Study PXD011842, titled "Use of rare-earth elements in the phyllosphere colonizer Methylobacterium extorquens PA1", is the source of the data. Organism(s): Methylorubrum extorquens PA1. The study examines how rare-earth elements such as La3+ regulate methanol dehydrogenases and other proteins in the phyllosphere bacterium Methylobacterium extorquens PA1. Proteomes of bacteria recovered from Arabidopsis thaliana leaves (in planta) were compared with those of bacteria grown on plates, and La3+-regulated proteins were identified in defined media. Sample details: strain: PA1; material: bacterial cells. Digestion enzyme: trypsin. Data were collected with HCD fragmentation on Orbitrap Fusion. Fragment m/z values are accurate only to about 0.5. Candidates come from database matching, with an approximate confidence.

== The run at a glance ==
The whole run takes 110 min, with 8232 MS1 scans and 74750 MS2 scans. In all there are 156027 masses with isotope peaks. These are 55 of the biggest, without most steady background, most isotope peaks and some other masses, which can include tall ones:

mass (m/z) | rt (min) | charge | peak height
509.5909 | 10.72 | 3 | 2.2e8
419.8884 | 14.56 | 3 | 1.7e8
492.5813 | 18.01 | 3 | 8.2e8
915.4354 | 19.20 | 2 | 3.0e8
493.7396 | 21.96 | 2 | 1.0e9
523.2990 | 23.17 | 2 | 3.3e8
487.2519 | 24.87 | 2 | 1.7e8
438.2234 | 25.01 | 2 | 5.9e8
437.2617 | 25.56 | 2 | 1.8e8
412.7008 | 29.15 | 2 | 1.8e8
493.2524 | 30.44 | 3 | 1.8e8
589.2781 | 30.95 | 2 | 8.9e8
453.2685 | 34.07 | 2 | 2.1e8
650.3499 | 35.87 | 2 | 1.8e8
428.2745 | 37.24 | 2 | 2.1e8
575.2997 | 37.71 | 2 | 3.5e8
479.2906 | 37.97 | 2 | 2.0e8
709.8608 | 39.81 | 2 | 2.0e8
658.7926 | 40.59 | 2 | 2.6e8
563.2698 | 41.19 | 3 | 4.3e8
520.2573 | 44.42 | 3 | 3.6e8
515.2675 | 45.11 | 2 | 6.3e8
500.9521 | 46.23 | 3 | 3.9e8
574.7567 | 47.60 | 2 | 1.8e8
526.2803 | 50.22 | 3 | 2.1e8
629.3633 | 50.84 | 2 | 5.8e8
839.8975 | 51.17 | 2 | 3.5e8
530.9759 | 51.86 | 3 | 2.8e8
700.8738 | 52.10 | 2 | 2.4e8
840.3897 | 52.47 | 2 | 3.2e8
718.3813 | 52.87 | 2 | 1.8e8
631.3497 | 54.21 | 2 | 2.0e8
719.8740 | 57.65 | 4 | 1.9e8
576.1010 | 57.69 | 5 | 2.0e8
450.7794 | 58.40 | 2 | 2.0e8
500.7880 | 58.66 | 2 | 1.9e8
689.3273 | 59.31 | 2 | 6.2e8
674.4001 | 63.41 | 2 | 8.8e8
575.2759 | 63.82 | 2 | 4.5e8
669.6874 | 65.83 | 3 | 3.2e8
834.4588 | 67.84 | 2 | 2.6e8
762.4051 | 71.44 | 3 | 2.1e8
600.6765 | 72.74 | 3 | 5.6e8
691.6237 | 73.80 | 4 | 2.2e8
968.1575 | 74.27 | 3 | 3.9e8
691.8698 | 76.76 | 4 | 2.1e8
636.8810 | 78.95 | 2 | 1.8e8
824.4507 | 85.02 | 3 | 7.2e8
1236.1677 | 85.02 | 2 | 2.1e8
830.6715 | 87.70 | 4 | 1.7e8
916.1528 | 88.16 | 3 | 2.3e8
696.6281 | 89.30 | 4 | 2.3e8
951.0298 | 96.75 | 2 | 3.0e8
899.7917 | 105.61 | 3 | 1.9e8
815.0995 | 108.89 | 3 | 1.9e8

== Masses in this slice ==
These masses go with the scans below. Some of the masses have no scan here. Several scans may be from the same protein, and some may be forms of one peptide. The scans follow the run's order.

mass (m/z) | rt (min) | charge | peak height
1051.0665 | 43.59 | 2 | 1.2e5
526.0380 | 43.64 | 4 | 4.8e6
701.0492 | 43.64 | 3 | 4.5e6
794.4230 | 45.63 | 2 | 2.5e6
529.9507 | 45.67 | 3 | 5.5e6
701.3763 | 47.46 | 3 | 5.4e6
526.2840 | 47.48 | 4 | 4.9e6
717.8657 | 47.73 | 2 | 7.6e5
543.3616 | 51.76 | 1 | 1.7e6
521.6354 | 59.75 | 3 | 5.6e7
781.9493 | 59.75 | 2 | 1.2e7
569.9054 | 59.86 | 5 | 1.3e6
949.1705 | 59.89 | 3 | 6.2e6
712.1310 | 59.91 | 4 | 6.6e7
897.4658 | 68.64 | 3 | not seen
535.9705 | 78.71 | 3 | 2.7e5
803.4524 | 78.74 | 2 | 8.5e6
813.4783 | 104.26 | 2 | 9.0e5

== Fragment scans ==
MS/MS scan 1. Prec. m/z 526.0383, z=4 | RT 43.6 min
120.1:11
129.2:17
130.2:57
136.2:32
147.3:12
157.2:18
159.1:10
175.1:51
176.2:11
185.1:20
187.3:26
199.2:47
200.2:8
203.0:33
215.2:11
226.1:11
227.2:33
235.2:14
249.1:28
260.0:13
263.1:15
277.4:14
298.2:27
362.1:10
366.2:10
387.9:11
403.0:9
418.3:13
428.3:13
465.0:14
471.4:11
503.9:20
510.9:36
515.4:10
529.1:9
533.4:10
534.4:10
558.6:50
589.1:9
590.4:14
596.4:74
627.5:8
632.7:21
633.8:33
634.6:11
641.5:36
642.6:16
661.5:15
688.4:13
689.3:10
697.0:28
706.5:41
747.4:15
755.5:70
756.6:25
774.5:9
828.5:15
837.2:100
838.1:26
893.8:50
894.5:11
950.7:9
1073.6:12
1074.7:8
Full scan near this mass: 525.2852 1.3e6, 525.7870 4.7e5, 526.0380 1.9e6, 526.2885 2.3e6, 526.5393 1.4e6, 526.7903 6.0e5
Explained peaks:
ion	m/z
y1	147.3
y2	260.0
y4	418.3
y5	533.4
y6	661.5
y7	774.5
y7 2+	387.9
y10	1073.6
y12 2+	641.5
y14 2+	755.5
y15 2+	837.2
y15 3+	558.6
y16 2+	893.8
y16 3+	596.4
y17 3+	633.8
b2	203.0
y1-H2O	129.2
b2-H2O	185.1
b3-H2O	298.2
a2	175.1
imm Y	136.2
y10 isotope	1074.7
Top candidate: TTLLYVEHANGQIKDGTLK 99%
Source protein: Electron transfer flavoprotein subunit alpha (Mchl_1823, B7KV15, Methylorubrum extorquens)

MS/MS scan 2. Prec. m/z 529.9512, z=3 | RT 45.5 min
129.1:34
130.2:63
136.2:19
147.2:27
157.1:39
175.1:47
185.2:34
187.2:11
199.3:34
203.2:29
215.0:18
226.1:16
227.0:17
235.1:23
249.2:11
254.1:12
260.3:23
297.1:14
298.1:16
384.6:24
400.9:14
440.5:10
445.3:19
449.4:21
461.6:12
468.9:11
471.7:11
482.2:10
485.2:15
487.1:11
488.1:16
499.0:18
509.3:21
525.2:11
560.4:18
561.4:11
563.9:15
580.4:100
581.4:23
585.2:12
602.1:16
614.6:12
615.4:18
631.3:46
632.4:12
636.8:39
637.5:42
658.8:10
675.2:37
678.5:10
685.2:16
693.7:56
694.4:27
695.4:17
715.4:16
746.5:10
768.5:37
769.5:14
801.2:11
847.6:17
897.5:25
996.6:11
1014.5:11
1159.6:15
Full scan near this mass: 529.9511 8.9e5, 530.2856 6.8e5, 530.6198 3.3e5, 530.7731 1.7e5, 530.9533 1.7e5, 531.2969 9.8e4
Relative to scan 1, the neutral mass is about 513.29 Da lighter. Shared peaks include that scan's b2, y1 and y2. Shifted by that mass, divided by the ion's charge: scan 1's y10 to 560.4 (y5 here), y14 2+ to 499.0 (y9 2+ here), y15 2+ to 580.4 (y10 2+ here), y16 2+ to 636.8 (y11 2+ here).
Explained peaks:
ion	m/z
y1	147.2
y2	260.3
y4	445.3
y5	560.4
y6	631.3
y7	768.5
y8	897.5
y8 2+	449.4
y9	996.6
y9 2+	499.0
y10	1159.6
y10 2+	580.4
y11 2+	636.8
y12 2+	693.7
b2	203.2
y1-NH3	130.2
b2-H2O	185.2
a2	175.1
imm Y	136.2
y6 isotope	632.4
y7 isotope	769.5
Top candidate: TTLLYVEHAN[+0.9840]GQIK 98%
Source protein: Electron transfer flavoprotein subunit alpha (Mchl_1823, B7KV15, Methylorubrum extorquens)

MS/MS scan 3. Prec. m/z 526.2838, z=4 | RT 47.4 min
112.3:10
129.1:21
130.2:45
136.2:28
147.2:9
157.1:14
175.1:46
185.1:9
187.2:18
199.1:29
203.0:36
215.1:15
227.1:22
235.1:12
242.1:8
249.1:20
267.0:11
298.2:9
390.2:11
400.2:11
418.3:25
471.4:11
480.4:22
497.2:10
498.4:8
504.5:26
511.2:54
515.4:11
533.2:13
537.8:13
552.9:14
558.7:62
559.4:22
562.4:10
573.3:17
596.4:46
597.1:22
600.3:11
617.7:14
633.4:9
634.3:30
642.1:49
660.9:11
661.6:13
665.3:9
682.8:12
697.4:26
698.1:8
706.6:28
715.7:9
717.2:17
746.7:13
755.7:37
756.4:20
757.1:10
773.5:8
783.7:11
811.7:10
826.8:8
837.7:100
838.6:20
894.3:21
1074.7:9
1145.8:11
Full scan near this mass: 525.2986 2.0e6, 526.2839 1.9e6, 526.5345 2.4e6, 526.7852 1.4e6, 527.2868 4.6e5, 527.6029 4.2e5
Against scan 1, this peptide measures about 0.98 Da heavier. The peaks in common include scan 1's b2, y1, y4, y5, y14 2+, y15 2+, y15 3+ and y16 3+.
Explained peaks:
ion	m/z
y1	147.2
y4	418.3
y5	533.2
y9 2+	480.4
y10	1074.7
y10 2+	537.8
y11 2+	573.3
y12 2+	642.1
y13 2+	706.6
y14 2+	755.7
y14 3+	504.5
y15 2+	837.7
y15 3+	558.7
y16 2+	894.3
y16 3+	596.4
y17 3+	634.3
b2	203.0
y1-H2O	129.1
y2-H2O	242.1
y4-H2O	400.2
b2-H2O	185.1
b3-H2O	298.2
a2	175.1
y13 3+ or y9-H2O 2+	471.4
imm Y	136.2
Top candidate: TTLLYVEHAN[+0.9840]GQIKDGTLK 95%
Source protein: Electron transfer flavoprotein subunit alpha (Mchl_1823, B7KV15, Methylorubrum extorquens)

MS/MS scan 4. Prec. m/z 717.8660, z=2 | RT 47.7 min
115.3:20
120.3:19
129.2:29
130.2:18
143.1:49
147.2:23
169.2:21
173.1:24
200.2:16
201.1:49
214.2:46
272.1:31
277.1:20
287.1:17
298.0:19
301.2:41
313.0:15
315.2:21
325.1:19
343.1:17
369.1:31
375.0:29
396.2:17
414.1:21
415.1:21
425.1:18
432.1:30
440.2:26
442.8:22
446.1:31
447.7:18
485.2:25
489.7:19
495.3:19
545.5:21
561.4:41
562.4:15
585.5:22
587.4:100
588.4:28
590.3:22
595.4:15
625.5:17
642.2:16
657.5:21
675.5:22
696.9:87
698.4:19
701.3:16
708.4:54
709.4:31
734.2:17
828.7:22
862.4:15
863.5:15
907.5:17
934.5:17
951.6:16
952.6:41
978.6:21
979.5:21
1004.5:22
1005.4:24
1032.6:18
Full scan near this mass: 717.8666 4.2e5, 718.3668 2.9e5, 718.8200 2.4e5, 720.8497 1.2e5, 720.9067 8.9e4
Explained peaks:
ion	m/z
y1	147.2
y4	446.1
y5	561.4
y6	708.4
y7 2+	440.2
b2	143.1
b3	214.2
b4	343.1
b5	414.1
b6	485.2
y1-H2O	129.2
y9-NH3	1004.5
b4-H2O	325.1
b5-H2O	396.2
a2	115.3
a4	315.2
imm F	120.3
y5 isotope	562.4
Top candidate: AAAEAAAK[+43.0058]FDGIEK 90%
Source protein: Electron transfer flavoprotein subunit alpha (Mchl_1823, B7KV15, Methylorubrum extorquens)

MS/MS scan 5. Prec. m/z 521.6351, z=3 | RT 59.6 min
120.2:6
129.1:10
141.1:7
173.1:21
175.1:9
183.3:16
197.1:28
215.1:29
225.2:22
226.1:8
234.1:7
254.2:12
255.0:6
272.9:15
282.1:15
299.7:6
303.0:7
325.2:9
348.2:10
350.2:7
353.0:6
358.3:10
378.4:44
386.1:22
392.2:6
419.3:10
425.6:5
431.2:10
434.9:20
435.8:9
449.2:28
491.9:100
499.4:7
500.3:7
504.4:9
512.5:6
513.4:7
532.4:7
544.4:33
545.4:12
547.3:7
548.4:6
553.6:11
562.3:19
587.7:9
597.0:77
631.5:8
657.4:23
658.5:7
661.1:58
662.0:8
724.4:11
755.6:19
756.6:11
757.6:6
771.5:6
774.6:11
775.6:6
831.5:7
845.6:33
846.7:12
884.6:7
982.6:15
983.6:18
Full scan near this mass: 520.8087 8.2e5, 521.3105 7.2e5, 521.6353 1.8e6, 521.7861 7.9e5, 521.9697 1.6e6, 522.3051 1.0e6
Explained peaks:
ion	m/z
y2	234.1
y4	392.2
y5	449.2
y6	562.3
y8	774.6
y9	845.6
y10	982.6
y10 2+	491.9
y12 2+	597.0
y14 2+	661.1
y1-H2O	129.1
y5-H2O	431.2
y6-H2O	544.4
b8-H2O	771.5
b9-H2O	884.6
b10-H2O	983.6
a2	215.1
b2-H2O or y5 2+	225.2
y6-H2O isotope	545.4
y8 isotope	775.6
y9 isotope	846.7
Top candidate: ELGAPIHALVLGTGSK 99%
Source protein: Electron transfer flavoprotein subunit alpha (Mchl_1823, B7KV15, Methylorubrum extorquens)

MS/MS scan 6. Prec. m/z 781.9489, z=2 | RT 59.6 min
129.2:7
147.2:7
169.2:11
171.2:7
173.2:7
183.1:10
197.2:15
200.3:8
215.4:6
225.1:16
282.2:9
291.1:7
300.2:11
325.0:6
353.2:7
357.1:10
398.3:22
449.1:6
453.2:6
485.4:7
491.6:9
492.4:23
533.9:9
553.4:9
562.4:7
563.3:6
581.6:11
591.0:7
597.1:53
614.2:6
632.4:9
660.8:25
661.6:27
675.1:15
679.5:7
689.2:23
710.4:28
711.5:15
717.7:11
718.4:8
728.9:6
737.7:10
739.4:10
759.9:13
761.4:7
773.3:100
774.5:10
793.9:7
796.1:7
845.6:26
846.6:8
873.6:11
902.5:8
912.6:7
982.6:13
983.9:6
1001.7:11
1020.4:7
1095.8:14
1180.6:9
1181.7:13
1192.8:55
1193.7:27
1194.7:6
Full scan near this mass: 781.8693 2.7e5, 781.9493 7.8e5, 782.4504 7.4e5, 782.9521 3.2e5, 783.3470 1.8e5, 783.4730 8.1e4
Same neutral mass as scan 5, in a different charge state and at about the same time. The peaks in common include that scan's y5, y6, y9, y10 and y12 2+.
Explained peaks:
ion	m/z
y1	147.2
y3	291.1
y5	449.1
y6	562.4
y7	661.6
y9	845.6
y10	982.6
y11	1095.8
y12	1192.8
y12 2+	597.1
y13 2+	632.4
y15 2+	717.7
b3	300.2
b6	581.6
b7	718.4
b9	902.5
b10	1001.7
y1-H2O	129.2
b2-H2O	225.1
b3-H2O	282.2
b4-H2O	353.2
a2	215.4
a6	553.4
parent-H2O 2+	773.3
y9 isotope	846.6
y12 isotope	1193.7
Top candidate: ELGAPIHALVLGTGSK 99%
Source protein: Electron transfer flavoprotein subunit alpha (Mchl_1823, B7KV15, Methylorubrum extorquens)

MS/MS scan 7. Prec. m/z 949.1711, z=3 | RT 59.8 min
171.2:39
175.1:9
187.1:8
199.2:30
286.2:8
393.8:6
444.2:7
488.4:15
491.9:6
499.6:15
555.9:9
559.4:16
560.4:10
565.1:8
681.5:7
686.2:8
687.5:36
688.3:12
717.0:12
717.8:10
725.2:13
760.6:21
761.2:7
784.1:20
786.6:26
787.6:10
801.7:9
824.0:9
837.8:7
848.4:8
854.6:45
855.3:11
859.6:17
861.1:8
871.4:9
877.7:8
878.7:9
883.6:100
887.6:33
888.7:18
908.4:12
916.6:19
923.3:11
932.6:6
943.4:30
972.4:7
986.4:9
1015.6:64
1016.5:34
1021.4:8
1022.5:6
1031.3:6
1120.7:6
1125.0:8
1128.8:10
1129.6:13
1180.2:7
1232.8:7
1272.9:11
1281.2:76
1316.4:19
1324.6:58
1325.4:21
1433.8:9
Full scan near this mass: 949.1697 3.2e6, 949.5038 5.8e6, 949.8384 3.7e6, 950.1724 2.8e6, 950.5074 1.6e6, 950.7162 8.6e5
Explained peaks:
ion	m/z
y1	175.1
y5	488.4
y6	559.4
y7	687.5
y8	786.6
y8 2+	393.8
y9	887.6
y9 2+	444.2
y10	1015.6
y11	1128.8
y14 2+	686.2
y18 2+	908.4
y19 2+	986.4
y24 3+	854.6
y25 2+	1324.6
b2	199.2
b3	286.2
b15 2+	824.0
a2	171.2
y11 2+ or b10 2+	565.1
y17 2+ or b16 2+	859.6
parent-H2O 3+	943.4
y7 isotope	688.3
y8 isotope	787.6
y9 isotope	888.7
y10 isotope	1016.5
Top candidate: VVSPDTFERPIYAGNAIQTVQAGAGKR 99%
Source protein: Electron transfer flavoprotein subunit alpha (Mchl_1823, B7KV15, Methylorubrum extorquens)

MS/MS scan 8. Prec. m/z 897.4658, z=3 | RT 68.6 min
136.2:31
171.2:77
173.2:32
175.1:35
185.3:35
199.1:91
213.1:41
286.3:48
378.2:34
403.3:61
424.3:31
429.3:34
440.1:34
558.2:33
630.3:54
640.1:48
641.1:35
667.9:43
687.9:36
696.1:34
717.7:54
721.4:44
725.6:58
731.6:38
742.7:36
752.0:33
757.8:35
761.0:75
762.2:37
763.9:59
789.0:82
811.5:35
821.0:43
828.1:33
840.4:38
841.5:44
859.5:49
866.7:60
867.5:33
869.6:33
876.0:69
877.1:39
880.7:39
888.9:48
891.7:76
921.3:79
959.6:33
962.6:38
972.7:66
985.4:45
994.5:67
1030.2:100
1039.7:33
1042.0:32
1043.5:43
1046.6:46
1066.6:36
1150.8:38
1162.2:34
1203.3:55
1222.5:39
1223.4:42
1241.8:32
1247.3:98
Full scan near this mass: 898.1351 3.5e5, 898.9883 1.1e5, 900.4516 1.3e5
Explained peaks:
ion	m/z
y5	403.3
y7	630.3
y8	731.6
y9	859.5
y10	972.7
y11	1043.5
y15 2+	725.6
y20 2+	1046.6
y23 2+	1203.3
b2	199.1
b3	286.3
b11	1241.8
a2	171.2
parent-H2O 3+	891.7
imm Y	136.2
Top candidate: VVSPDTFERPIYAGN[+0.9840]AIQTVQAGAGK 85%
Source protein: Electron transfer flavoprotein subunit alpha (Mchl_1823, B7KV15, Methylorubrum extorquens)

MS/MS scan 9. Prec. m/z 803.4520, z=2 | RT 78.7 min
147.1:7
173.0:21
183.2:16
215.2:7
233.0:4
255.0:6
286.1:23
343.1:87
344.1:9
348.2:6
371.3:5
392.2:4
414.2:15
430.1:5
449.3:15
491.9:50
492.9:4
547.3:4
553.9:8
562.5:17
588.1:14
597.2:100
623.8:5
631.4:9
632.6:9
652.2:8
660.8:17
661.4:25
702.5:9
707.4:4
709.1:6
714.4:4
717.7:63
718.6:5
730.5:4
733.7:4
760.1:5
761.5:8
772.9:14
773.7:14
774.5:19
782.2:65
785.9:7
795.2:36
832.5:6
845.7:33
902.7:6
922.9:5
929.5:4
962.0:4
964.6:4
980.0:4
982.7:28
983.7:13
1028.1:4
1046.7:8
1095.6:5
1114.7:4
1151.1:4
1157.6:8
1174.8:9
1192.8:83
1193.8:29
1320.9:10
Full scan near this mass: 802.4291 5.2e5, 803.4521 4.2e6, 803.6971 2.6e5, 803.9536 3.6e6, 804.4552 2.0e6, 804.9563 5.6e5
Compared with scan 5, this peptide measures about 43.01 Da heavier. The peaks in common include scan 5's y4, y5, y6, y8, y9, y10, y10 2+ and y12 2+.
Explained peaks:
ion	m/z
y1	147.1
y4	392.2
y5	449.3
y6	562.5
y7	661.4
y8	774.5
y9	845.7
y10	982.7
y10 2+	491.9
y11	1095.6
y12	1192.8
y12 2+	597.2
y13 2+	632.6
y14	1320.9
y15 2+	717.7
b1	173.0
b2	286.1
b3	343.1
b4	414.2
b7	761.5
b8	832.5
b11	1157.6
y10-H2O	964.6
y12-H2O	1174.8
y12-H2O 2+	588.1
a7	733.7
y10 isotope	983.7
y12 isotope	1193.8
Top candidate: [+43.0058]-ELGAPIHALVLGTGSK 90%
Source protein: Electron transfer flavoprotein subunit alpha (Mchl_1823, B7KV15, Methylorubrum extorquens)

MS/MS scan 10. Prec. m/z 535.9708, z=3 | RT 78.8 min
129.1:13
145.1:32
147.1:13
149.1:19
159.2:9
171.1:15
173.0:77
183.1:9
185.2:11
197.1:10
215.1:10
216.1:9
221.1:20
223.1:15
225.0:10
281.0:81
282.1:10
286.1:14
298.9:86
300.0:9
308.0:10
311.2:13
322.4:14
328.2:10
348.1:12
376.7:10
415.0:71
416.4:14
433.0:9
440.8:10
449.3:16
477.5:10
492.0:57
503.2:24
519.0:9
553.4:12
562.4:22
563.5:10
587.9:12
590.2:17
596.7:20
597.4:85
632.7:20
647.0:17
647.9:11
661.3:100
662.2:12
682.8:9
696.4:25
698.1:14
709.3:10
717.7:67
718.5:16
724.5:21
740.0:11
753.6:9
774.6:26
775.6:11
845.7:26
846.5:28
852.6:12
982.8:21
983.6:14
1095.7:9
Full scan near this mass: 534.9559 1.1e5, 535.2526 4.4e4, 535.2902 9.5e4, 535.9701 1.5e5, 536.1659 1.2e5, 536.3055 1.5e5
Same neutral mass as scan 9, at another charge and at about the same time. Recurring here: scan 9's y6, y8, y9, y10, y10 2+, y11, y13 2+ and y15 2+.
Explained peaks:
ion	m/z
y1	147.1
y5	449.3
y6	562.4
y8	774.6
y9	845.7
y10	982.8
y10 2+	492.0
y11	1095.7
y13 2+	632.7
y15 2+	717.7
b1	173.0
b2	286.1
a1	145.1
y7 or y14 2+	661.3
y6 isotope	563.5
y8 isotope	775.6
y10 isotope	983.6
Top candidate: [+43.0058]-ELGAPIHALVLGTGSK 90%
Source protein: Electron transfer flavoprotein subunit alpha (Mchl_1823, B7KV15, Methylorubrum extorquens)

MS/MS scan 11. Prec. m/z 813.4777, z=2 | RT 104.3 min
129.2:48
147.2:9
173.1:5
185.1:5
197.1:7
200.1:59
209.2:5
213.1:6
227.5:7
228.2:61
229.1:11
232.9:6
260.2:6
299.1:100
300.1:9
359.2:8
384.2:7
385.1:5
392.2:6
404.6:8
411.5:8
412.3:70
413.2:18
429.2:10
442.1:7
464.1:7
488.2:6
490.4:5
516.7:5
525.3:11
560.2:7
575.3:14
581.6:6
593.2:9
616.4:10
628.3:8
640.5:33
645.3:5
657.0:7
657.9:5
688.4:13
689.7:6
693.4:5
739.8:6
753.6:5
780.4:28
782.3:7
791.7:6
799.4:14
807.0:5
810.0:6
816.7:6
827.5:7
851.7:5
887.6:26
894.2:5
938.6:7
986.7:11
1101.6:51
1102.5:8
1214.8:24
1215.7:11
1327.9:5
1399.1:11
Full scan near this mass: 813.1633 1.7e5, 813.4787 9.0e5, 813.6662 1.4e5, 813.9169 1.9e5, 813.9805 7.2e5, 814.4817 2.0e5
Explained peaks:
ion	m/z
y1	147.2
y2	260.2
y5	575.3
y6	688.4
y8	887.6
y9	986.7
y10	1101.6
y11	1214.8
y12	1327.9
b2	228.2
b3	299.1
b4	412.3
b5	525.3
b6	640.5
b9	938.6
y7-NH3	799.4
a1	129.2
a2	200.1
a4	384.2
b4 isotope	413.2
y10 isotope	1102.5
y11 isotope	1215.7
Top candidate: [+57.0215]-VAALLDVAQISDIIK 75%
Source protein: Electron transfer flavoprotein subunit alpha (Mchl_1823, B7KV15, Methylorubrum extorquens), if the peptide is right

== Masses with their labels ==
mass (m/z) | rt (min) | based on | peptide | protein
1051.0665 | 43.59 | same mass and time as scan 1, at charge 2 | TTLLYVEHANGQIKDGTLK | Electron transfer flavoprotein subunit alpha (B7KV15)
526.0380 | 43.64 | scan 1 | TTLLYVEHANGQIKDGTLK | Electron transfer flavoprotein subunit alpha (B7KV15)
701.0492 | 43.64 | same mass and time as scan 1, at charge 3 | TTLLYVEHANGQIKDGTLK | Electron transfer flavoprotein subunit alpha (B7KV15)
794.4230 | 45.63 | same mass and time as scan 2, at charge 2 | TTLLYVEHAN[+0.9840]GQIK | Electron transfer flavoprotein subunit alpha (B7KV15)
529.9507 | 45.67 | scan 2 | TTLLYVEHAN[+0.9840]GQIK | Electron transfer flavoprotein subunit alpha (B7KV15)
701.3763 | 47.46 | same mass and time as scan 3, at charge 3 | TTLLYVEHAN[+0.9840]GQIKDGTLK | Electron transfer flavoprotein subunit alpha (B7KV15)
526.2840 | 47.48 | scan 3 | TTLLYVEHAN[+0.9840]GQIKDGTLK | Electron transfer flavoprotein subunit alpha (B7KV15)
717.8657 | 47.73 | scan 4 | AAAEAAAK[+43.0058]FDGIEK | Electron transfer flavoprotein subunit alpha (B7KV15)
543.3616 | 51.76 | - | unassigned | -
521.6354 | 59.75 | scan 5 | ELGAPIHALVLGTGSK | Electron transfer flavoprotein subunit alpha (B7KV15)
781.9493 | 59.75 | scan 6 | ELGAPIHALVLGTGSK | Electron transfer flavoprotein subunit alpha (B7KV15)
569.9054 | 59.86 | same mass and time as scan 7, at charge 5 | VVSPDTFERPIYAGNAIQTVQAGAGKR | Electron transfer flavoprotein subunit alpha (B7KV15)
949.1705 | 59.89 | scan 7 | VVSPDTFERPIYAGNAIQTVQAGAGKR | Electron transfer flavoprotein subunit alpha (B7KV15)
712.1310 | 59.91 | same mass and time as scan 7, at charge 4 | VVSPDTFERPIYAGNAIQTVQAGAGKR | Electron transfer flavoprotein subunit alpha (B7KV15)
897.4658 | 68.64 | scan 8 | VVSPDTFERPIYAGN[+0.9840]AIQTVQAGAGK | Electron transfer flavoprotein subunit alpha (B7KV15)
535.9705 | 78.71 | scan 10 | [+43.0058]-ELGAPIHALVLGTGSK | Electron transfer flavoprotein subunit alpha (B7KV15)
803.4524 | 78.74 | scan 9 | [+43.0058]-ELGAPIHALVLGTGSK | Electron transfer flavoprotein subunit alpha (B7KV15)
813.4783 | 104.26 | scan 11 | [+57.0215]-VAALLDVAQISDIIK (uncertain) | Electron transfer flavoprotein subunit alpha (B7KV15), if the peptide is right

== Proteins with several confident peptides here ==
- Scans 1, 2, 3, 4, 5, 6, 7, 8, 9 and 10: 6 peptides of Electron transfer flavoprotein subunit alpha (Mchl_1823, B7KV15, Methylorubrum extorquens). These scans cover residues 2-20, 27-56 and 117-143 of its 317 residues. Scan 11 may belong here too.